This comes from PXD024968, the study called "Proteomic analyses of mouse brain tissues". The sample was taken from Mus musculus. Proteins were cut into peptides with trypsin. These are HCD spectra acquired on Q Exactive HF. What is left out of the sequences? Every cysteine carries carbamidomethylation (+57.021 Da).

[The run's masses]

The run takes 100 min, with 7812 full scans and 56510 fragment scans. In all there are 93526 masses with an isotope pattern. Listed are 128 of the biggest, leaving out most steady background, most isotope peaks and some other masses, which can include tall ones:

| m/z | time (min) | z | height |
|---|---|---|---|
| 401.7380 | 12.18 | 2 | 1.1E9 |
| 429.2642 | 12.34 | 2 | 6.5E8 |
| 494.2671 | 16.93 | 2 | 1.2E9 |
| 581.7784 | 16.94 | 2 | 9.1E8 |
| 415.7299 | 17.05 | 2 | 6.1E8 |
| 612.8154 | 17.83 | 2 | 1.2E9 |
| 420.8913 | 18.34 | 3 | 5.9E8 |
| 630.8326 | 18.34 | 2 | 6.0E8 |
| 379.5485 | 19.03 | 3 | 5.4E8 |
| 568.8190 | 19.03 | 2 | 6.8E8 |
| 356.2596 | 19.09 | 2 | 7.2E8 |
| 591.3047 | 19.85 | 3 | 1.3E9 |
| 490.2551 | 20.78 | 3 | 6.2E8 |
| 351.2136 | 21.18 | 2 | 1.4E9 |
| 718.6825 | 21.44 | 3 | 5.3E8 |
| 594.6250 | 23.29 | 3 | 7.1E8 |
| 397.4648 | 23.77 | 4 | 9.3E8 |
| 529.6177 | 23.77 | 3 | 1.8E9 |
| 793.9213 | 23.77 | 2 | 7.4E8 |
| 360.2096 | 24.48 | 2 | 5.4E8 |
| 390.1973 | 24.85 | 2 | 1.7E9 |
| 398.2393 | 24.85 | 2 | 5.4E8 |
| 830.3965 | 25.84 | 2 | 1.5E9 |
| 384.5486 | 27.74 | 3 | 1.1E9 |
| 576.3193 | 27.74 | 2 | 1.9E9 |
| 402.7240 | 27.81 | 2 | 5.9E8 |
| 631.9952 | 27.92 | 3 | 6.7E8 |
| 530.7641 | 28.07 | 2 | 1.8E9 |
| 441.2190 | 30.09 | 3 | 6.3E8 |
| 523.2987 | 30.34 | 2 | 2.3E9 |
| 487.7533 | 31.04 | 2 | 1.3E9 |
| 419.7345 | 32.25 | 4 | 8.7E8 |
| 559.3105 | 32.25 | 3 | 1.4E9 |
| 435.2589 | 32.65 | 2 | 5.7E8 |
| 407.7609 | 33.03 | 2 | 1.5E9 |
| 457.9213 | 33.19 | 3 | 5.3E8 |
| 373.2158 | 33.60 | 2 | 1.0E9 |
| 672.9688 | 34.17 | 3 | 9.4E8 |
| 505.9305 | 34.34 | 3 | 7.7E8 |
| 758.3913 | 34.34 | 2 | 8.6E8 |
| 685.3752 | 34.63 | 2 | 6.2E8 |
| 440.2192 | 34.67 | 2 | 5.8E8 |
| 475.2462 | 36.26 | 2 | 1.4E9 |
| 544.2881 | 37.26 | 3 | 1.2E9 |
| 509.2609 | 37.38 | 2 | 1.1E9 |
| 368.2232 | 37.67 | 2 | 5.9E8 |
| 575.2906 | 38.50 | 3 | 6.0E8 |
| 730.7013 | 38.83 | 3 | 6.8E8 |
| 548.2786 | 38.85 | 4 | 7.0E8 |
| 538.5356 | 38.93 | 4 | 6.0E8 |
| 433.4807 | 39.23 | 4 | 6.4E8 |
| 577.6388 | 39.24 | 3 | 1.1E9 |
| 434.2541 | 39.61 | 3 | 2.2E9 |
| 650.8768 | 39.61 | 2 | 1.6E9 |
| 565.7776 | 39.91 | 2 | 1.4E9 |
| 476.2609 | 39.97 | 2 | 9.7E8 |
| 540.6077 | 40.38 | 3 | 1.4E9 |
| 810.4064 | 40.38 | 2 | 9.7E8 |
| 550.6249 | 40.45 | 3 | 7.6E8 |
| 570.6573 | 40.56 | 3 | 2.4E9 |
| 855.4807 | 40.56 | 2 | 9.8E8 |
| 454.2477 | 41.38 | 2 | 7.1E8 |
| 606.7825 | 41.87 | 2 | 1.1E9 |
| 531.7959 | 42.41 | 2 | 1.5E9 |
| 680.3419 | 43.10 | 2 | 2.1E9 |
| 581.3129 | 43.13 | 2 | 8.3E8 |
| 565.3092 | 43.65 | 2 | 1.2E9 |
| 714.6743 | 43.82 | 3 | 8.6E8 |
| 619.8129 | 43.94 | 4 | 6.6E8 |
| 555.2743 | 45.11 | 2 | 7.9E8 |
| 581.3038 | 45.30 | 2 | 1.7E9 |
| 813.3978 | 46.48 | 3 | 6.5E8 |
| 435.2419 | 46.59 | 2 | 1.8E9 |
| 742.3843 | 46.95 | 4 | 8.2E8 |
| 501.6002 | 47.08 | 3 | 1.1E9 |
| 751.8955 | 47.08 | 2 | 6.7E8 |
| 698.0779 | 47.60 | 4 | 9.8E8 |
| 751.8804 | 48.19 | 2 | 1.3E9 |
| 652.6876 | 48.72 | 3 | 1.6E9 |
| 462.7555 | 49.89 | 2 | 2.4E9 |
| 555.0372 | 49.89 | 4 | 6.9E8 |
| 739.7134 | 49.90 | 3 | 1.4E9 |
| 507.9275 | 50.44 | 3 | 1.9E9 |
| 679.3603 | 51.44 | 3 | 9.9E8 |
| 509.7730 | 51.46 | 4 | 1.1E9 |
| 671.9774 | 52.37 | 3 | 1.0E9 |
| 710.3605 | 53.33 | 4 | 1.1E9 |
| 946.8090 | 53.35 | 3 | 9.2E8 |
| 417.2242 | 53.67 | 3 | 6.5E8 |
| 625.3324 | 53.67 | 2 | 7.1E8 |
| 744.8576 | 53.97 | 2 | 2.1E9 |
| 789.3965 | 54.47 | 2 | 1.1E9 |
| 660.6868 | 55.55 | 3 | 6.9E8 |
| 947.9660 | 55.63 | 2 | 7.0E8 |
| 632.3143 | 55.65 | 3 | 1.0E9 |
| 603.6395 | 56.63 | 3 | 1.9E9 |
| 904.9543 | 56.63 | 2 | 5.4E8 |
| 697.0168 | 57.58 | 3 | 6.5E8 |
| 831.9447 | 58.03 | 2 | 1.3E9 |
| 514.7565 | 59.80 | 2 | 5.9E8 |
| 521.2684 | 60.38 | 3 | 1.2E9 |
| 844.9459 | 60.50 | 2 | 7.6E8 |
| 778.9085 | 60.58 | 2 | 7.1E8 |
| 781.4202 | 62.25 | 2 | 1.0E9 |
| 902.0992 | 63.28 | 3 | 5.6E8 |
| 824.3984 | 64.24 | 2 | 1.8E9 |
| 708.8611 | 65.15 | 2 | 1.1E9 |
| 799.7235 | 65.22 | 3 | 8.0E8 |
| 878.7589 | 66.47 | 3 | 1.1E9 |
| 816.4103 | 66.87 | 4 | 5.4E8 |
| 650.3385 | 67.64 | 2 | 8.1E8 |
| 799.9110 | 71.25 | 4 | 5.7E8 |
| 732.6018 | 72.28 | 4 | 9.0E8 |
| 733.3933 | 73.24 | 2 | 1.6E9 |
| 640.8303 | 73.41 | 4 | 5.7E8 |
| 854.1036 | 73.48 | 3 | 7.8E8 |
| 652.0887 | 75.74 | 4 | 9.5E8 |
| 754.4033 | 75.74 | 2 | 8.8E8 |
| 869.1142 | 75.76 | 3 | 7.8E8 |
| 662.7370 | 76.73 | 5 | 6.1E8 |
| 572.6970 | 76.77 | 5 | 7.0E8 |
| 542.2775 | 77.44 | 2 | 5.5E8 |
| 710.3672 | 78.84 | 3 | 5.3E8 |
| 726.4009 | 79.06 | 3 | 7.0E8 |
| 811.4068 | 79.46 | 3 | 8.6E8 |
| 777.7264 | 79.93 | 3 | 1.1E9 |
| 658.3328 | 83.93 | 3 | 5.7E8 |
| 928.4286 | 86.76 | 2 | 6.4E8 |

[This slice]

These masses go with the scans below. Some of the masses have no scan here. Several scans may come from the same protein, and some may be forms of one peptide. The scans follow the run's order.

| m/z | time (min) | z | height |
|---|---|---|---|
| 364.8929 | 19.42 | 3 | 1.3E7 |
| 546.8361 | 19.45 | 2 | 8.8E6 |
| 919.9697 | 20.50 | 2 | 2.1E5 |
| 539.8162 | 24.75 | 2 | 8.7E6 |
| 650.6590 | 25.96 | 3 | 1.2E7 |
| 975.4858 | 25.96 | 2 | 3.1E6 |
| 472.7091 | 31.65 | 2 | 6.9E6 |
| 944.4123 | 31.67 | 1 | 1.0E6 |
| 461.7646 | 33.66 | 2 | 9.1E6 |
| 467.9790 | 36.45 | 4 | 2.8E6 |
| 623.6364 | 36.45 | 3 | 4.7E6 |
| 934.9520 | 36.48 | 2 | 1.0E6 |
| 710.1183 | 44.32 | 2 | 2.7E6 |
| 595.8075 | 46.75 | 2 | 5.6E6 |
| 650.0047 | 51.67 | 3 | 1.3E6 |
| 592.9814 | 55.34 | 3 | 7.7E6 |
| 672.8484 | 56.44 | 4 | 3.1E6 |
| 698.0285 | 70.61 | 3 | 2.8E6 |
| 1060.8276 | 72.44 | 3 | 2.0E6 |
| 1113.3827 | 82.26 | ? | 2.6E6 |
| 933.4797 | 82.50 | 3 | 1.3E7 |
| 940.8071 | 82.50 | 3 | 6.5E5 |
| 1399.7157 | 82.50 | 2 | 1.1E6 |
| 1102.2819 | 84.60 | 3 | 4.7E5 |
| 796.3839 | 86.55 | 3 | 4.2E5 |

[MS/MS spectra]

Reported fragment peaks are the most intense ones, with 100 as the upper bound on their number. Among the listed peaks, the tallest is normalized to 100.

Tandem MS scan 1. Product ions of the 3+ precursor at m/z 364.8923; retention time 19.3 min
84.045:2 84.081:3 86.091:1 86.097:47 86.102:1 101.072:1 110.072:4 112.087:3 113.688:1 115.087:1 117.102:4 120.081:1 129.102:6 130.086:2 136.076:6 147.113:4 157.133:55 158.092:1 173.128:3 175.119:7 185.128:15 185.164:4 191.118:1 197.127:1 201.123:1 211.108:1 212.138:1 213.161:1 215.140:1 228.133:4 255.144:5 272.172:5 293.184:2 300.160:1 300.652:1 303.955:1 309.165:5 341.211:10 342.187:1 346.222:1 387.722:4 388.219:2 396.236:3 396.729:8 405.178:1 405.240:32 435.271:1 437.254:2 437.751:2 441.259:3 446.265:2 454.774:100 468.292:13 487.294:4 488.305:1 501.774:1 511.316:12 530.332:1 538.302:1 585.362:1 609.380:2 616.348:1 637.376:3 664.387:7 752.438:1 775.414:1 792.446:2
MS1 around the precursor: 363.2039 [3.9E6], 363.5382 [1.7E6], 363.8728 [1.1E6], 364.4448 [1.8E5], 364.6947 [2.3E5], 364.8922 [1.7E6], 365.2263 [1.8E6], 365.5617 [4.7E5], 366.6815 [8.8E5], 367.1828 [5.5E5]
Peptide call: ALVQGRPVPR
Certainty: very high
Matched peaks: {"84.045": "imm. Q-NH3", "86.097": "imm. L/I", "101.072": "imm. Q", "112.087": "imm. R-NH3", "157.133": "a_2", "158.092": "y_1-NH3", "175.119": "y_1", "185.128": "b_2", "185.164": "LV-CO internal", "197.127": "PV internal", "213.161": "LV internal", "228.133": "VQ internal", "255.144": "y_2-NH3", "272.172": "y_2", "341.211": "y_6++", "342.187": "QGR internal", "396.729": "y_7-NH3++", "405.240": "y_7++", "441.259": "VQGR internal", "446.265": "y_8-NH3++", "454.774": "y_8++", "468.292": "y_4", "511.316": "y_9++", "664.387": "y_6-NH3", "792.446": "y_7-NH3"}

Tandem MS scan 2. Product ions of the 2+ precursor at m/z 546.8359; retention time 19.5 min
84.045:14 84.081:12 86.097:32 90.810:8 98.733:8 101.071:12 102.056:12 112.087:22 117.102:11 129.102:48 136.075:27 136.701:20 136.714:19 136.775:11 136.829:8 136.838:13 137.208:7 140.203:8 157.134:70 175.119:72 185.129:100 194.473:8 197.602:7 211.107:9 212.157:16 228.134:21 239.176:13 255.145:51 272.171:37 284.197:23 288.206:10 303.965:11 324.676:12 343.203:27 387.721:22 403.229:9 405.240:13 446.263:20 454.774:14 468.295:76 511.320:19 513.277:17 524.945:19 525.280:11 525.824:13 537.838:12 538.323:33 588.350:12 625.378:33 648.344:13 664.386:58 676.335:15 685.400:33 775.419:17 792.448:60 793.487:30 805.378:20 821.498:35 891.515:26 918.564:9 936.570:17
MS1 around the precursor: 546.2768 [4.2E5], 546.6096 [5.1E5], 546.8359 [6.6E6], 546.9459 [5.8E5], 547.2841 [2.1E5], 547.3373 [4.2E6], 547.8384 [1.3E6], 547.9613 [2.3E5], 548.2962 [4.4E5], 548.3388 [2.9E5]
The same neutral mass as scan 1, at another charge and at about the same time. The peaks in common include scan 1's b_2, y_1, y_2, y_4, y_7++, y_8++ and y_9++.
Peptide call: ALVQGRPVPR
Certainty: very high
Matched peaks: {"84.045": "imm. Q-NH3", "86.097": "imm. L/I", "101.071": "imm. Q", "112.087": "imm. R-NH3", "157.134": "a_2", "175.119": "y_1", "185.129": "b_2", "228.134": "VQ internal", "255.145": "y_2-NH3", "272.171": "y_2", "284.197": "b_3", "405.240": "y_7++", "446.263": "y_8-NH3++", "454.774": "y_8++", "468.295": "y_4", "511.320": "y_9++", "538.323": "p-NH3++", "625.378": "b_6", "664.386": "y_6-NH3", "792.448": "y_7-NH3", "821.498": "b_8", "891.515": "y_8-NH3"}

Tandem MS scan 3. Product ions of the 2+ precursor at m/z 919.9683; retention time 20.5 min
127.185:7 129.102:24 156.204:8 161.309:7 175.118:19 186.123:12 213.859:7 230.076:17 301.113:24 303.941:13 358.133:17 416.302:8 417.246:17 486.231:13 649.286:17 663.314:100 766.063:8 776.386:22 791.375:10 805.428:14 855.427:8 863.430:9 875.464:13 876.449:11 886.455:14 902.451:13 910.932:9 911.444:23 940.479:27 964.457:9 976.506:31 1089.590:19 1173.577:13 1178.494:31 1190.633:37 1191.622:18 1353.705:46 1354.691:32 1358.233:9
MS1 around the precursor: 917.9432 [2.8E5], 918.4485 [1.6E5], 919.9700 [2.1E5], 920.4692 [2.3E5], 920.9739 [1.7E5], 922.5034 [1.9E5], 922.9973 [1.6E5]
Peptide call: NDAGKYTLTVENNSGKK
Certainty: very high
Matched peaks: {"129.102": "y_1-H2O", "186.123": "GK internal", "230.076": "b_2", "301.113": "b_3", "358.133": "b_4", "486.231": "b_5", "649.286": "b_6", "776.386": "y_7", "805.428": "y_15++", "863.430": "b_8", "875.464": "y_8", "911.444": "p-NH3++", "964.457": "b_9", "976.506": "y_9", "1089.590": "y_10", "1190.633": "y_11", "1353.705": "y_12"}

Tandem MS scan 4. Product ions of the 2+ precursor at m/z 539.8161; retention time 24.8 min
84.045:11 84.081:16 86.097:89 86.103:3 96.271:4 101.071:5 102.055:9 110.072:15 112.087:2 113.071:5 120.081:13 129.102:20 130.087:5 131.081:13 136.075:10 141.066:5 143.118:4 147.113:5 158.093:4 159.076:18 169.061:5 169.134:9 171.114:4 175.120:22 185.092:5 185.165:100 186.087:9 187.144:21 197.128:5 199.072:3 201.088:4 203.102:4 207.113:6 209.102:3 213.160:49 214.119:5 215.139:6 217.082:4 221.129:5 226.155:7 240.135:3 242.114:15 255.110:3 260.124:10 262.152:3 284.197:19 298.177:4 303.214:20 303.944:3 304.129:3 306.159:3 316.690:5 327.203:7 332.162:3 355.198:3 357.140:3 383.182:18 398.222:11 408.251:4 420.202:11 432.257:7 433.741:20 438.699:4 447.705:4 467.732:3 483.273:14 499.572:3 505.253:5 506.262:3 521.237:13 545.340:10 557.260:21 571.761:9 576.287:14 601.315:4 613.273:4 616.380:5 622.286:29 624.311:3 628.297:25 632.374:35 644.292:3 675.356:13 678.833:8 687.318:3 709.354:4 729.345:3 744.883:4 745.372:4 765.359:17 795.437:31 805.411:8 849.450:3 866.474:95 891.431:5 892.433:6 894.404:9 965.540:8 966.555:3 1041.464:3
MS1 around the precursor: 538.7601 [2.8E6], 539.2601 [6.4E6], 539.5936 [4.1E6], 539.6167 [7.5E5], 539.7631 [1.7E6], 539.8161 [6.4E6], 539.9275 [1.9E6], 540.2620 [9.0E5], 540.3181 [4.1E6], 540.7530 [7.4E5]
Peptide call: IVAYSIEKR
Certainty: very high
Matched peaks: {"84.045": "imm. E-H2O", "84.081": "imm. K-NH3", "86.097": "imm. L/I", "102.055": "imm. E", "112.087": "imm. R-NH3", "136.075": "imm. Y", "143.118": "VA-CO internal", "158.093": "y_1-NH3", "171.114": "VA internal", "175.120": "y_1", "185.165": "a_2", "213.160": "b_2", "284.197": "b_3", "303.214": "y_2", "316.690": "y_5++", "398.222": "y_6++", "432.257": "y_3", "433.741": "y_7++", "483.273": "y_8++", "545.340": "y_4", "632.374": "y_5", "795.437": "y_6", "849.450": "y_7-NH3", "866.474": "y_7", "965.540": "y_8"}
Looks chimeric with: TGTITTFEHAHNMR, 3+, precursor 539.26. Ions: b_2 159.076, b_3 260.124, y_2 306.159, y_3 420.202, y_4 557.260, y_5 628.297, y_6 765.359, y_7 894.404, y_8 1041.464

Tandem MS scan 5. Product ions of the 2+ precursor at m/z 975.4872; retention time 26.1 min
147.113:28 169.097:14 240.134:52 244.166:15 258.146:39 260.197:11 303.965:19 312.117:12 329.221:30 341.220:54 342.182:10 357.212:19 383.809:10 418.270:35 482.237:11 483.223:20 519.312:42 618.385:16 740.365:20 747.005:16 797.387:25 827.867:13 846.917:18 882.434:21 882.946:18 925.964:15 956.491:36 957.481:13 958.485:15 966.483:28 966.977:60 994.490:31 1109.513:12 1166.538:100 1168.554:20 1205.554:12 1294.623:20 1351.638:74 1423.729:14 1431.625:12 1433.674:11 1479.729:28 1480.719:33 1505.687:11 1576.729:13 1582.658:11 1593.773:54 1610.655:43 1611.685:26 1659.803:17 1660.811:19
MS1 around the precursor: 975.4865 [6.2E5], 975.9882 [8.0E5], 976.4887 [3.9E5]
Peptide call: VSAVNGAGKGDSCEVTGTIK
Certainty: very high
Matched peaks: {"147.113": "y_1", "169.097": "b_2-H2O", "240.134": "b_3-H2O", "258.146": "b_3", "260.197": "y_2", "329.221": "a_4", "357.212": "b_4", "418.270": "y_4", "519.312": "y_5", "618.385": "y_6", "740.365": "y_15++", "797.387": "y_16++", "846.917": "y_17++", "882.434": "y_18++", "925.964": "y_19++", "956.491": "b_11", "966.483": "p-H2O++", "966.977": "p-NH3++", "994.490": "y_9", "1109.513": "y_10", "1166.538": "y_11", "1294.623": "y_12", "1351.638": "y_13", "1431.625": "b_15", "1479.729": "y_15", "1480.719": "y_15 13C", "1576.729": "y_16-NH3", "1593.773": "y_16"}

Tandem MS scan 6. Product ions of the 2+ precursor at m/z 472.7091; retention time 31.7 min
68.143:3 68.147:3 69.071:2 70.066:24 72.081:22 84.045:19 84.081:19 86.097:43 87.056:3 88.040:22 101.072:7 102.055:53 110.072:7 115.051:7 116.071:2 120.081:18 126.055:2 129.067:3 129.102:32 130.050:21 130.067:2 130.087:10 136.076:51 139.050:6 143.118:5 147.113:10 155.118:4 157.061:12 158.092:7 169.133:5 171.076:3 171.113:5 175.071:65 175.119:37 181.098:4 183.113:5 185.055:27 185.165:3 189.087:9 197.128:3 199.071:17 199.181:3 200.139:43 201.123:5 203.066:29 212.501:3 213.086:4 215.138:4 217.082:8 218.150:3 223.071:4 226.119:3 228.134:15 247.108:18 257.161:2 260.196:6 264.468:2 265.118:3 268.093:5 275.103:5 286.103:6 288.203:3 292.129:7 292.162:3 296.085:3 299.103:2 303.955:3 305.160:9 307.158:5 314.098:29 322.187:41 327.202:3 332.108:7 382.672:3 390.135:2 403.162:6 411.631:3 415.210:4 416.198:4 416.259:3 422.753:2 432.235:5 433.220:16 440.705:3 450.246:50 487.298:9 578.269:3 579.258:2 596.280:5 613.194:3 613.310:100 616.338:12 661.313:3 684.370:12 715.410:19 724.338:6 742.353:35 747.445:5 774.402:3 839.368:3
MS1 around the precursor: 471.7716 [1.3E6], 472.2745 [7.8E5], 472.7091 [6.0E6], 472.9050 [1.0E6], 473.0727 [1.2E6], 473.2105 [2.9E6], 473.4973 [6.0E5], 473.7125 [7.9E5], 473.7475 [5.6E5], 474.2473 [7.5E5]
Peptide call: DSEYQFR
Certainty: very high
Matched peaks: {"84.045": "imm. E-H2O", "88.040": "a_1", "101.072": "imm. Q", "102.055": "imm. E", "120.081": "imm. F", "136.076": "imm. Y", "158.092": "y_1-NH3", "175.071": "a_2", "175.119": "y_1", "185.055": "b_2-H2O", "189.087": "SE-CO internal", "199.071": "SE-H2O internal", "203.066": "b_2", "217.082": "SE internal", "292.129": "YQ internal", "305.160": "y_2-NH3", "307.158": "y_4++", "314.098": "b_3-H2O", "322.187": "y_2", "332.108": "b_3", "432.235": "y_3-H2O", "433.220": "y_3-NH3", "450.246": "y_3", "596.280": "y_4-NH3", "613.310": "y_4", "724.338": "y_5-H2O", "742.353": "y_5"}

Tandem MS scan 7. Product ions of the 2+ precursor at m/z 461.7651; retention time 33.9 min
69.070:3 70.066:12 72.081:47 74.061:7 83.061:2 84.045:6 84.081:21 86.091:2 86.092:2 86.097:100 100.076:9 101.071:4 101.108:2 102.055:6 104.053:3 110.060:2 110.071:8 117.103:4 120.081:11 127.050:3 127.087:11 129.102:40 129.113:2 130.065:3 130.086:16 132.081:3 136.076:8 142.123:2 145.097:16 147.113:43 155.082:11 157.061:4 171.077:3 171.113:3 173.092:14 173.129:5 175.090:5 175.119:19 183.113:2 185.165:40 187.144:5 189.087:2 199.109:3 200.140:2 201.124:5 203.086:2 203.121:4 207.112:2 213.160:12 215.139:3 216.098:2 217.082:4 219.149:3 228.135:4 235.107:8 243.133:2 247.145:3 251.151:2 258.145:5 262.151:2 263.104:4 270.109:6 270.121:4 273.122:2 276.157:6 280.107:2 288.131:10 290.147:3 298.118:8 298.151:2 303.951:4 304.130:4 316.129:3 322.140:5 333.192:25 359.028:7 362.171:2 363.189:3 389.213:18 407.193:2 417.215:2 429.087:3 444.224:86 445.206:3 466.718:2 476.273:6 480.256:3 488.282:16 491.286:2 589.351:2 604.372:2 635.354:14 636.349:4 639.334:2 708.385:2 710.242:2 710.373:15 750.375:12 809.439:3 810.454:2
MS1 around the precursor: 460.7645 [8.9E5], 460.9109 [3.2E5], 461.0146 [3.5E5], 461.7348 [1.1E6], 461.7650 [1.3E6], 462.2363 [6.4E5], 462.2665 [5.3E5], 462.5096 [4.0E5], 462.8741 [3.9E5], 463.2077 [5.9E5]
Compared with scan 4, the neutral mass is about 156.10 Da lighter. The peaks in common include that scan's b_2. Moved by the same mass: scan 4's y_2 to 147.113 (y_1 here), y_3 to 276.157 (y_2 here), y_5 to 476.273 (y_4 here), y_6 to 639.334 (y_5 here), y_7 to 710.373 (y_6 here).
Peptide call: IVAYSIEK
Certainty: very high
Matched peaks: {"72.081": "imm. V", "84.045": "imm. E-H2O", "84.081": "imm. K-NH3", "86.097": "imm. L/I", "101.108": "imm. K", "102.055": "imm. E", "129.102": "y_1-H2O", "130.086": "y_1-NH3", "136.076": "imm. Y", "147.113": "y_1", "185.165": "a_2", "213.160": "b_2", "258.145": "y_2-H2O", "276.157": "y_2", "304.130": "AYS-H2O internal", "322.140": "AYS internal", "476.273": "y_4", "639.334": "y_5", "710.373": "y_6", "809.439": "y_7"}
Looks chimeric with: ATDFVVDR, 2+, precursor 461.73. Ions: b_2 173.092, y_1 175.119, y_2 290.147, y_3 389.213, y_4 488.282, y_5 635.354, y_6 750.375

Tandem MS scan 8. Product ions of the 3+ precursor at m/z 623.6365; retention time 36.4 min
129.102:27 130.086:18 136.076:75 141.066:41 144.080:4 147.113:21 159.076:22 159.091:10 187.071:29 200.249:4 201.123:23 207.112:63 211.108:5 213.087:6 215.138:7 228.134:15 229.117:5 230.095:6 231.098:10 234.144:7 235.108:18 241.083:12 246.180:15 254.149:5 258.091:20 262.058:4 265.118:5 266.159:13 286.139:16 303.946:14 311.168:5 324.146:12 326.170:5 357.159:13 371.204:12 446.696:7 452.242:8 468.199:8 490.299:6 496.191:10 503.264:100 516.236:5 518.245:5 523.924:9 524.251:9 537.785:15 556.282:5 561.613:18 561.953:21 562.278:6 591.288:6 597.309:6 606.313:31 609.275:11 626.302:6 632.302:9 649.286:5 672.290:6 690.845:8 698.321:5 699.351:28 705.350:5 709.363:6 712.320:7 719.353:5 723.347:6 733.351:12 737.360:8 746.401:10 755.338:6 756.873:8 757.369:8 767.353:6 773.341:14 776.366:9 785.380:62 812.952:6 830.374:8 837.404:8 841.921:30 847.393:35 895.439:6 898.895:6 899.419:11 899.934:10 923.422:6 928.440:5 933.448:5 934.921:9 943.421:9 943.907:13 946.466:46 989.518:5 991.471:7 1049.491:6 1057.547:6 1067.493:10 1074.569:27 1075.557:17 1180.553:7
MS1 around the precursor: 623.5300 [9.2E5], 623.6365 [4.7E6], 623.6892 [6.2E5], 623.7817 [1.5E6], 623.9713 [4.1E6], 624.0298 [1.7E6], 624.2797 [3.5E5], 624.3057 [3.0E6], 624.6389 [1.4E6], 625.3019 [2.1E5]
Peptide call: ADLGDWHKVNTEPCVK
Certainty: very high
Matched peaks: {"129.102": "y_1-H2O", "130.086": "y_1-NH3", "147.113": "y_1", "159.076": "a_2", "159.091": "imm. W", "187.071": "b_2", "201.123": "DL-CO internal", "213.087": "TE-H2O internal", "229.117": "DL internal", "230.095": "PC-CO internal", "231.098": "TE internal", "246.180": "y_2", "258.091": "PC internal", "266.159": "HK internal", "286.139": "DLG internal", "324.146": "WH internal", "357.159": "PCV internal", "452.242": "WHK internal", "496.191": "GDWH internal", "503.264": "y_4", "523.924": "y_13+++", "537.785": "y_9++", "561.613": "y_14+++", "597.309": "y_10-H2O++", "606.313": "y_10++", "632.302": "y_5", "690.845": "y_11-NH3++", "699.351": "y_11++", "723.347": "b_13-H2O++", "733.351": "y_6", "756.873": "y_12++", "757.369": "y_12++ 13C", "776.366": "y_13-H2O++", "785.380": "y_13++", "830.374": "y_7-NH3", "841.921": "y_14++", "847.393": "y_7", "895.439": "a_8", "899.419": "y_15++", "923.422": "b_8", "928.440": "y_8-H2O", "946.466": "y_8", "1057.547": "y_9-NH3", "1074.569": "y_9"}

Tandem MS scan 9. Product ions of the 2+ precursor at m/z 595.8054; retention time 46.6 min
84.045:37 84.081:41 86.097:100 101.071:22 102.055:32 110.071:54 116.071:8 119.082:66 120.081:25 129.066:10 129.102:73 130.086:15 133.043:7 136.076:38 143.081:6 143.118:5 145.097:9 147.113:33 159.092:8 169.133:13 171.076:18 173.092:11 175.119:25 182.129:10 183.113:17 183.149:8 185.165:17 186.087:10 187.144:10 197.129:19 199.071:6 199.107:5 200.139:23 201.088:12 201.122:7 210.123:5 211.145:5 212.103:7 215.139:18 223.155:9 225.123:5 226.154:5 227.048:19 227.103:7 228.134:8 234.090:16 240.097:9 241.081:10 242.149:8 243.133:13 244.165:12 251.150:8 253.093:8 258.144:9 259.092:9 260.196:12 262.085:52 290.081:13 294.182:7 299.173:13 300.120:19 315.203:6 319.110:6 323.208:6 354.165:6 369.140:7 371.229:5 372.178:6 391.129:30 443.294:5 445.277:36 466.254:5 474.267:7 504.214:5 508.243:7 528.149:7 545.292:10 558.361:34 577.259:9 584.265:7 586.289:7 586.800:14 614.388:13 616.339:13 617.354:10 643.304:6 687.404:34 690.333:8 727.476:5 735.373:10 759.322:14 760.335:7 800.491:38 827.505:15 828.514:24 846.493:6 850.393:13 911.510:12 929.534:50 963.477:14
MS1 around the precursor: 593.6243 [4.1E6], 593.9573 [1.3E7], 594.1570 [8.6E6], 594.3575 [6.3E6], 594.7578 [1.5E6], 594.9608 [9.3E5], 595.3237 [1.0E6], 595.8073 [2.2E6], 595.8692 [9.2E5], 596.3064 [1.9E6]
Peptide call: TCEIEIGQLK
Certainty: very high
Matched peaks: {"84.045": "imm. E-H2O", "84.081": "imm. K-NH3", "86.097": "imm. L/I", "101.071": "imm. Q", "102.055": "imm. E", "129.102": "y_1-H2O", "130.086": "y_1-NH3", "133.043": "imm. C(cam)", "147.113": "y_1", "234.090": "a_2", "260.196": "y_2", "262.085": "b_2", "299.173": "IGQ internal", "354.165": "EIE-H2O internal", "371.229": "y_3-NH3", "372.178": "EIE internal", "391.129": "b_3", "445.277": "y_4", "504.214": "b_4", "545.292": "y_9++", "558.361": "y_5", "586.800": "p-H2O++", "687.404": "y_6", "800.491": "y_7", "911.510": "y_8-H2O", "929.534": "y_8"}
Looks chimeric with: NEKGQSDPVTIGPLTVK, 3+, precursor 594.99. Ions: y_6 614.388, y_7 727.476, b_7 759.322, y_8 828.514

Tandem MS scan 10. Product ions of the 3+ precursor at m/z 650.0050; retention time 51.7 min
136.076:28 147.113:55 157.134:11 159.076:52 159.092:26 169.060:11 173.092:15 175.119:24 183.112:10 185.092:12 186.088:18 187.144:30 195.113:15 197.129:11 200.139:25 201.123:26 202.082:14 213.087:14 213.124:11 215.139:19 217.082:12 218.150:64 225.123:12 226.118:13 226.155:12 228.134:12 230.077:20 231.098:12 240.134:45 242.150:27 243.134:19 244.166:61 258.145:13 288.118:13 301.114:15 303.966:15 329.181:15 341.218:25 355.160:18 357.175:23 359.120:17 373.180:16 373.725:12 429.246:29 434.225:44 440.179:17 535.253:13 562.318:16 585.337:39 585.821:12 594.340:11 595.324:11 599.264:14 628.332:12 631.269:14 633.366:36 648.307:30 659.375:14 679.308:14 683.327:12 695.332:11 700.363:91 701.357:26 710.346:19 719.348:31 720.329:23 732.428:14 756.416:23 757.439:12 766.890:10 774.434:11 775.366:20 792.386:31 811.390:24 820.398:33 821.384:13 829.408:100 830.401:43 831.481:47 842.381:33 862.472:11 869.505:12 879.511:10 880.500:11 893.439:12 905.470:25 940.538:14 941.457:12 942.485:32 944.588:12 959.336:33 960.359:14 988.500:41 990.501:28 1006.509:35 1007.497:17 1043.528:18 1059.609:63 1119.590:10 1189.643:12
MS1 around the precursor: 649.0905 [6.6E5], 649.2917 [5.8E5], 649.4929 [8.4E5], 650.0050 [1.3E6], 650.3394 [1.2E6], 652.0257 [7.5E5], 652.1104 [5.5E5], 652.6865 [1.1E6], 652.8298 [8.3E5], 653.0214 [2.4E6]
Peptide call: NDTGKYILTIEN(deam)GVGQPK
Certainty: very high
Matched peaks: {"136.076": "imm. Y", "147.113": "y_1", "202.082": "a_2", "226.155": "y_2-H2O", "230.077": "b_2", "244.166": "y_2", "429.246": "y_4", "585.337": "y_6", "679.308": "b_6", "683.327": "y_7-NH3", "700.363": "y_7", "775.366": "b_7-NH3", "792.386": "b_7", "811.390": "y_8-H2O", "829.408": "y_8", "905.470": "b_8", "942.485": "y_9", "988.500": "b_9-H2O", "1006.509": "b_9", "1043.528": "y_10", "1119.590": "b_10"}

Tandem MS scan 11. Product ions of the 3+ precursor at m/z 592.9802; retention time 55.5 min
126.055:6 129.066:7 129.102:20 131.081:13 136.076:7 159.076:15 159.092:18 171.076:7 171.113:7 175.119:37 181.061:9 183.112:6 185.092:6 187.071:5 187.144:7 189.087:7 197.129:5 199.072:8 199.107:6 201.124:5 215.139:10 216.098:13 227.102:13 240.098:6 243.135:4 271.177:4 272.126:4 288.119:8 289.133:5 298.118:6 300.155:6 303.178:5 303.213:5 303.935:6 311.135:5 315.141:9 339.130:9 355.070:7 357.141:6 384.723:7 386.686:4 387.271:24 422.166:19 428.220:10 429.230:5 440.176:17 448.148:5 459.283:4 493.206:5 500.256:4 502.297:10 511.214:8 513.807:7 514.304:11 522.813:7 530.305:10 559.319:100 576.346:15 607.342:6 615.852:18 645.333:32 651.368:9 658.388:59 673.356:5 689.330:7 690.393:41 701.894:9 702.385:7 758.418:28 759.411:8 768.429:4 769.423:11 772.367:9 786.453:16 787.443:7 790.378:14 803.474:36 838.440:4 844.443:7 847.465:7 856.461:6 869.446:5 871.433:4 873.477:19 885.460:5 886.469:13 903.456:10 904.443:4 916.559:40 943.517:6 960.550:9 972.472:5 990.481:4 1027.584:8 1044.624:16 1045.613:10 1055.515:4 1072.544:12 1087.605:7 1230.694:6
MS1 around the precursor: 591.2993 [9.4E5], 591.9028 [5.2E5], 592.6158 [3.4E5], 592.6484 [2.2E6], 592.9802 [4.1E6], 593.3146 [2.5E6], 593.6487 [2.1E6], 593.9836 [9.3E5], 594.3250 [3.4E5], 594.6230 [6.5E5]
Peptide call: ESGTTAWQLINSSVKR
Certainty: very high
Matched peaks: {"159.092": "imm. W", "175.119": "y_1", "189.087": "a_2", "199.072": "b_2-H2O", "303.213": "y_2", "357.141": "b_4-H2O", "513.807": "y_9-H2O++", "514.304": "y_9-NH3++", "522.813": "y_9++", "559.319": "y_5-NH3", "576.346": "y_5", "607.342": "y_10-NH3++", "615.852": "y_10++", "651.368": "y_11++", "690.393": "y_6", "701.894": "y_12++", "786.453": "y_7-NH3", "803.474": "y_7", "916.559": "y_8", "1027.584": "y_9-NH3", "1044.624": "y_9", "1230.694": "y_10"}
Looks chimeric with: TGECKITLSQVGDVLR, 3+, precursor 592.65. Ions: b_2 159.076, b_3 288.119, y_3 387.271, b_4 448.148, y_4 502.297, y_6 658.388, b_6 689.330, b_7 790.378, y_8 873.477, b_8 903.456, y_10 1087.605

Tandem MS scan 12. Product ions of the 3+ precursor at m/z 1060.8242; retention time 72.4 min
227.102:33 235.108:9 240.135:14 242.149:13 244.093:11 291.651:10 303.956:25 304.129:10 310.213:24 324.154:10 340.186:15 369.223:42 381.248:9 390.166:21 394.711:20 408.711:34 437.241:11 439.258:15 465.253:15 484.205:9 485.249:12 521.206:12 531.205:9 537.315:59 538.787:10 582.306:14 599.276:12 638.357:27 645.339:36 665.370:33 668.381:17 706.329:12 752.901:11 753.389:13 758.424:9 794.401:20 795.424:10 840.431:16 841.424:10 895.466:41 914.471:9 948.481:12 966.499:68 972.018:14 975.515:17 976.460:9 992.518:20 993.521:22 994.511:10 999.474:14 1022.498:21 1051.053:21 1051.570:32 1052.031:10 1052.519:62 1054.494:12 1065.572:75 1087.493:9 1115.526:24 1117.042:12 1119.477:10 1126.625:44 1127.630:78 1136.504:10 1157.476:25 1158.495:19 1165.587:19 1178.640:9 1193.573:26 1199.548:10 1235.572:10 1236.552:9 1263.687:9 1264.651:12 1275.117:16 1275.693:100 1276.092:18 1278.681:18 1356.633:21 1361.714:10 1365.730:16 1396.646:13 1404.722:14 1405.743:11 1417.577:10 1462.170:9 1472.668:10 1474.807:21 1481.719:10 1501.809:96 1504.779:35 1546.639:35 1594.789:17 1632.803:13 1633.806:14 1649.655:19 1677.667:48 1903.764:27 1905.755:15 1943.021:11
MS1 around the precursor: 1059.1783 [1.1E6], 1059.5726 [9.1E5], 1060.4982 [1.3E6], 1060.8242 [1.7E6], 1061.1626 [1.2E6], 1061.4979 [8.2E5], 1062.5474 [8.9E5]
Peptide call: VSAENEYGVGEPYEMPEPIVATEQPAPPR plus an aluminium ion in place of three protons (+23.958 Da), site not determined
Certainty: low
Matched peaks: {"240.135": "b_3-H2O", "310.213": "PIV internal", "324.154": "PEP internal", "340.186": "EPI internal", "369.223": "y_3", "381.248": "PIVA internal", "390.166": "EPY internal", "437.241": "PEPI internal", "439.258": "EPIV internal", "484.205": "b_5-NH3", "537.315": "y_5", "638.357": "y_12++", "665.370": "y_6", "794.401": "y_7", "895.466": "y_8", "948.481": "y_9-H2O", "966.499": "y_9", "1065.572": "y_10", "1178.640": "y_11", "1275.693": "y_12", "1276.092": "y_23++", "1404.722": "y_13", "1462.170": "y_26++", "1501.809": "y_14", "1905.755": "b_17"}

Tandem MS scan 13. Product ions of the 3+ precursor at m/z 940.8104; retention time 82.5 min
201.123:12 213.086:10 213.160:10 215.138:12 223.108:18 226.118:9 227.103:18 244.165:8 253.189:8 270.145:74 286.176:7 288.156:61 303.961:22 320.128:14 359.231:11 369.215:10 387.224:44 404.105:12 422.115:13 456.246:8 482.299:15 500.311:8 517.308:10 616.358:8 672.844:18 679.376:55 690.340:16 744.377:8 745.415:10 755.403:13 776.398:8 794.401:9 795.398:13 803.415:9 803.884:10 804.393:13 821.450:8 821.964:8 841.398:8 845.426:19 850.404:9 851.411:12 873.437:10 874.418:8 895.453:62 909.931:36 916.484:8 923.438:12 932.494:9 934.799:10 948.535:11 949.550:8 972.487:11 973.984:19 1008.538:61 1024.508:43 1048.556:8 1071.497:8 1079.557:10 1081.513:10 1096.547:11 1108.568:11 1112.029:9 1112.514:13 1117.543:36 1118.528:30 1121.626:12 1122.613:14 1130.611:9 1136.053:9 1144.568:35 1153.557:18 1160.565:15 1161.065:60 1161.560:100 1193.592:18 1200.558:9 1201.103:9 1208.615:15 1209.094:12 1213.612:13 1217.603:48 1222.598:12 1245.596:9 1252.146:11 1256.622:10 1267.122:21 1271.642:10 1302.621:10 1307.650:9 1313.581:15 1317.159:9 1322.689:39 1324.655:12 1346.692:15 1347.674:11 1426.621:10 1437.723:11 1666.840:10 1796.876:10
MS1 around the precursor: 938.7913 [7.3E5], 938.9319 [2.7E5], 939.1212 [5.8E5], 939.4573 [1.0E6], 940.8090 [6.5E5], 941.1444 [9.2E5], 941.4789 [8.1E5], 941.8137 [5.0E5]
Peptide call: TSVVLSWTKPDFDGGSIITDYLVER with a sodium ion in place of a proton (+21.982 Da); the site is not settled
Certainty: high
Matched peaks: {"201.123": "LS internal", "213.160": "VL internal", "215.138": "IT internal", "270.145": "b_3-H2O", "286.176": "SVV internal", "288.156": "b_3", "359.231": "a_4", "369.215": "b_4-H2O", "387.224": "b_4", "482.299": "b_5-H2O", "500.311": "b_5", "679.376": "y_5", "755.403": "b_7-H2O", "776.398": "y_6-H2O", "794.401": "y_6", "841.398": "b_16-H2O++", "850.404": "b_16++", "895.453": "y_7", "909.931": "y_16++", "934.799": "p-H2O+++", "973.984": "y_17++", "1008.538": "y_8", "1024.508": "y_18++", "1117.543": "y_19++", "1121.626": "y_9", "1161.065": "y_20++", "1161.560": "y_20++ 13C", "1201.103": "b_22-NH3++", "1208.615": "y_21-H2O++", "1209.094": "y_21-NH3++", "1217.603": "y_21++", "1267.122": "y_22++", "1307.650": "y_23-H2O++", "1322.689": "y_12", "1437.723": "y_13"}

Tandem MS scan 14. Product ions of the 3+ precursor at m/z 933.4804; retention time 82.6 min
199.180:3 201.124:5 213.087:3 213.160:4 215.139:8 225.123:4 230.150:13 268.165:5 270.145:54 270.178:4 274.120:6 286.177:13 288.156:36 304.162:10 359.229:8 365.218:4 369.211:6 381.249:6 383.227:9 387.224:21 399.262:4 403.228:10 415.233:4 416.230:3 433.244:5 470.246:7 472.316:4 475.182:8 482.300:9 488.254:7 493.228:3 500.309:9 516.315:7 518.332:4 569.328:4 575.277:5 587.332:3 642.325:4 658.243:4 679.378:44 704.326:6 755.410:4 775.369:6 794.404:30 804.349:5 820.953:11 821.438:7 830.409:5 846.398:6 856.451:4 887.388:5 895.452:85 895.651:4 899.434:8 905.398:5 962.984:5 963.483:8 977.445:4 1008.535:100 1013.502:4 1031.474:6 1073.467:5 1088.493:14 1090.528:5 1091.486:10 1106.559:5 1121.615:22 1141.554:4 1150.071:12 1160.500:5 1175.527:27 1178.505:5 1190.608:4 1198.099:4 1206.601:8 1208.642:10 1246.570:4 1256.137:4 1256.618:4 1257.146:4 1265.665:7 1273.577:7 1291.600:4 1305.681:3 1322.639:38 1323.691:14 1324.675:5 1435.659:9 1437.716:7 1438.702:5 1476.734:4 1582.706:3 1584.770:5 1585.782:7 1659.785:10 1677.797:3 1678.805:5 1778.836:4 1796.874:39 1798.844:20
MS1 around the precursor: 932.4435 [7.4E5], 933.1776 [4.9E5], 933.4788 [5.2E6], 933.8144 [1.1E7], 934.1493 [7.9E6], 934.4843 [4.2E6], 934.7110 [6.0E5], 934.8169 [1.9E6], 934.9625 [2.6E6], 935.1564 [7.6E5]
Against scan 13, this peptide measures about 21.99 Da lighter. Shared peaks include that scan's b_4, b_5, y_5, y_6, y_7, y_8, y_9 and y_13. Shifted by that mass, divided by the ion's charge: that scan's y_17++ to 962.984, y_18++ to 1013.502, y_19++ to 1106.559, y_20++ to 1150.071, y_21++ to 1206.601.
Peptide call: TSVVLSWTKPDFDGGSIITDYLVER
Certainty: very high
Matched peaks: {"201.124": "LS internal", "213.087": "PD internal", "213.160": "VL internal", "215.139": "IT internal", "230.150": "TK internal", "268.165": "SVV-H2O internal", "270.145": "b_3-H2O", "274.120": "SW internal", "286.177": "SVV internal", "288.156": "b_3", "304.162": "y_2", "359.229": "a_4", "369.211": "b_4-H2O", "387.224": "b_4", "399.262": "SVVL internal", "403.228": "y_3", "416.230": "WTK internal", "472.316": "a_5", "475.182": "PDFD internal", "482.300": "b_5-H2O", "493.228": "ITDY internal", "500.309": "b_5", "516.315": "y_4", "569.328": "b_6-H2O", "587.332": "b_6", "679.378": "y_5", "755.410": "b_7-H2O", "794.404": "y_6", "830.409": "b_16-H2O++", "856.451": "b_8-H2O", "895.452": "y_7", "962.984": "y_17++", "963.483": "y_17++ 13C", "1008.535": "y_8", "1013.502": "y_18++", "1106.559": "y_19++", "1121.615": "y_9", "1141.554": "y_20-NH3++", "1150.071": "y_20++", "1198.099": "y_21-NH3++", "1206.601": "y_21++", "1208.642": "y_10", "1256.137": "y_22++", "1265.665": "y_11", "1305.681": "y_23++", "1437.716": "y_13", "1476.734": "b_13", "1584.770": "y_14", "1585.782": "y_14 13C", "1659.785": "b_16-H2O", "1677.797": "b_16", "1678.805": "b_16 13C", "1778.836": "y_16-H2O", "1796.874": "y_16"}

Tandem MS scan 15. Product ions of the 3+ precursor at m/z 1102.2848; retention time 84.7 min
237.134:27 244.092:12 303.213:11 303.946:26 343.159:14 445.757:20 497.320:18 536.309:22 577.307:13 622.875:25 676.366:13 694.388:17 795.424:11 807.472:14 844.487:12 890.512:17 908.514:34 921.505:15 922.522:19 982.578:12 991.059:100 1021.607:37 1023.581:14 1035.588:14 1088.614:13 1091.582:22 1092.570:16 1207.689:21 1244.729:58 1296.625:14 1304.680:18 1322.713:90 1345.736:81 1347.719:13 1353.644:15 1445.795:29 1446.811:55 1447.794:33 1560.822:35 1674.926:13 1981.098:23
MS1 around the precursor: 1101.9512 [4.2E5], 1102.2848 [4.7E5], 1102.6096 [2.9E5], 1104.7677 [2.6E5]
Peptide call: HVSLGTVTLLWDPPLIDGGSPIINYVIEKR with an M+2 precursor
Certainty: high
Matched peaks: {"237.134": "b_2", "303.213": "y_2", "343.159": "IDGG internal", "445.757": "b_9-H2O++", "536.309": "PPLID internal", "577.307": "b_6-H2O", "622.875": "y_10++", "676.366": "b_7-H2O", "694.388": "b_7", "795.424": "b_8", "807.472": "y_6", "890.512": "b_9-H2O", "908.514": "b_9", "921.505": "y_7", "991.059": "y_18++", "1021.607": "b_10", "1207.689": "b_11", "1244.729": "y_10", "1304.680": "b_12-H2O", "1322.713": "b_12", "1345.736": "y_24-H2O++", "1445.795": "y_13", "1446.811": "y_13 13C", "1560.822": "y_14", "1981.098": "y_18"}

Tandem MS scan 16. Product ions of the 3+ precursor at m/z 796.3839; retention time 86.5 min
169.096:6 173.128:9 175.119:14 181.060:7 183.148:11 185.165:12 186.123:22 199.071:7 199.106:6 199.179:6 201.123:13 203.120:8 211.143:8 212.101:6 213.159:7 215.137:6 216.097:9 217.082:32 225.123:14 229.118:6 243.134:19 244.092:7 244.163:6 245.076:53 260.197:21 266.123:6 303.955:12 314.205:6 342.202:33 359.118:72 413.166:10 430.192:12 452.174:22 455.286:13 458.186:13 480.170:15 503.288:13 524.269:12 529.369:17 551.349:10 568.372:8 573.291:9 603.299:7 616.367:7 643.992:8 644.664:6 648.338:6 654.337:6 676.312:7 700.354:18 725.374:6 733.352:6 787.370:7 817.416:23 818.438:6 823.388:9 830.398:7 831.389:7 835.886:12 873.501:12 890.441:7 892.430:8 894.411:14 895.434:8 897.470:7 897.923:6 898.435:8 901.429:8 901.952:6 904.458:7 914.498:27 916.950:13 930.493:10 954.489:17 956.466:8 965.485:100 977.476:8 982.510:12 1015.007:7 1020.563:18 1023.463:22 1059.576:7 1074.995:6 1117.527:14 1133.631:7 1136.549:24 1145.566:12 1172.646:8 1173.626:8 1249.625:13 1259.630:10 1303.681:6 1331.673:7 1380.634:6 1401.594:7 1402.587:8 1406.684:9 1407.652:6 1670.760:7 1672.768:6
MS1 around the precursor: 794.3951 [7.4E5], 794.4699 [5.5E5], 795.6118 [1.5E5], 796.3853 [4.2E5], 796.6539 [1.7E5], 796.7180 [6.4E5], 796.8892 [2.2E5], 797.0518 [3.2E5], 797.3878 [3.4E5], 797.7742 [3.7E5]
Peptide call: DENVPPTVEFGPEYFDGLVIK and a sodium ion in place of a proton (+21.982 Da), position not fixed by the fragments
Certainty: low
Matched peaks: {"217.082": "a_2", "245.076": "b_2", "260.197": "y_2", "359.118": "b_3", "430.192": "a_4", "458.186": "b_4", "524.269": "PPTVE internal", "529.369": "y_5", "916.950": "y_16++", "956.466": "y_17-H2O++", "965.485": "y_17++", "1015.007": "y_18++", "1136.549": "y_20++", "1259.630": "y_11", "1406.684": "y_12"}

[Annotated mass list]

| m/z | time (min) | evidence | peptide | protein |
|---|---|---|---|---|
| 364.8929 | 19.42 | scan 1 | ALVQGRPVPR | Ttn |
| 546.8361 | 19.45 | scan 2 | ALVQGRPVPR | Ttn |
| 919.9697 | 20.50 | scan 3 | NDAGKYTLTVENNSGKK | Ttn |
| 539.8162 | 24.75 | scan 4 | IVAYSIEKR | Ttn |
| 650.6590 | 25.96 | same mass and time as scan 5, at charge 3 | VSAVNGAGKGDSCEVTGTIK | Ttn |
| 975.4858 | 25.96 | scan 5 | VSAVNGAGKGDSCEVTGTIK | Ttn |
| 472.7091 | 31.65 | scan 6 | DSEYQFR | Ttn |
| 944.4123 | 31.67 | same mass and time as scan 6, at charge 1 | DSEYQFR | Ttn |
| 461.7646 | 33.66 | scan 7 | IVAYSIEK | Ttn |
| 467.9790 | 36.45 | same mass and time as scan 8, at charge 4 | ADLGDWHKVNTEPCVK | Ttn |
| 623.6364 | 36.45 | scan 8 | ADLGDWHKVNTEPCVK | Ttn |
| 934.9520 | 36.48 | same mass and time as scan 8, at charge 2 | ADLGDWHKVNTEPCVK | Ttn |
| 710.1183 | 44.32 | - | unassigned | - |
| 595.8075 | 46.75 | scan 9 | TCEIEIGQLK | Ttn |
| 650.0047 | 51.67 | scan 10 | NDTGKYILTIEN(deam)GVGQPK | Ttn |
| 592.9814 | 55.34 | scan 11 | ESGTTAWQLINSSVKR | Ttn |
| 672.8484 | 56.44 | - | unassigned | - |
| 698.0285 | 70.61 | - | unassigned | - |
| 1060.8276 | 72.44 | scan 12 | VSAENEYGVGEPYEMPEPIVATEQPAPPR and an aluminium ion in place of three protons (+23.958 Da), position not fixed by the fragments (only a guess) | Ttn, if the peptide is right |
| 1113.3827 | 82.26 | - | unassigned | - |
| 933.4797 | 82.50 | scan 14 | TSVVLSWTKPDFDGGSIITDYLVER | Ttn |
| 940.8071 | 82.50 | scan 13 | TSVVLSWTKPDFDGGSIITDYLVER plus a sodium ion in place of a proton (+21.982 Da), site not determined | Ttn |
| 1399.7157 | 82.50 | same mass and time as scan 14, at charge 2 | TSVVLSWTKPDFDGGSIITDYLVER | Ttn |
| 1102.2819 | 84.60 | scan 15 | HVSLGTVTLLWDPPLIDGGSPIINYVIEKR with an M+2 precursor | Ttn |
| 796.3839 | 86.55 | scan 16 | DENVPPTVEFGPEYFDGLVIK, carrying a sodium ion in place of a proton (+21.982 Da) at an undetermined site (only a guess) | Ttn, if the peptide is right |

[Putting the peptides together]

- Scans 1, 2, 3, 4, 5, 6, 7, 8, 9, 10, 11, 13, 14 and 15: 12 peptides of Titin (Ttn, A2ASS6). These scans cover residues 29126-29143, 29165-29194, 29266-29290, 29306-29315, 29513-29519, 29675-29683, 29769-29778, 30084-30099, 30117-30136, 30210-30226 and 30571-30586 of its 35213 residues. Scans 12 and 16 may belong here too.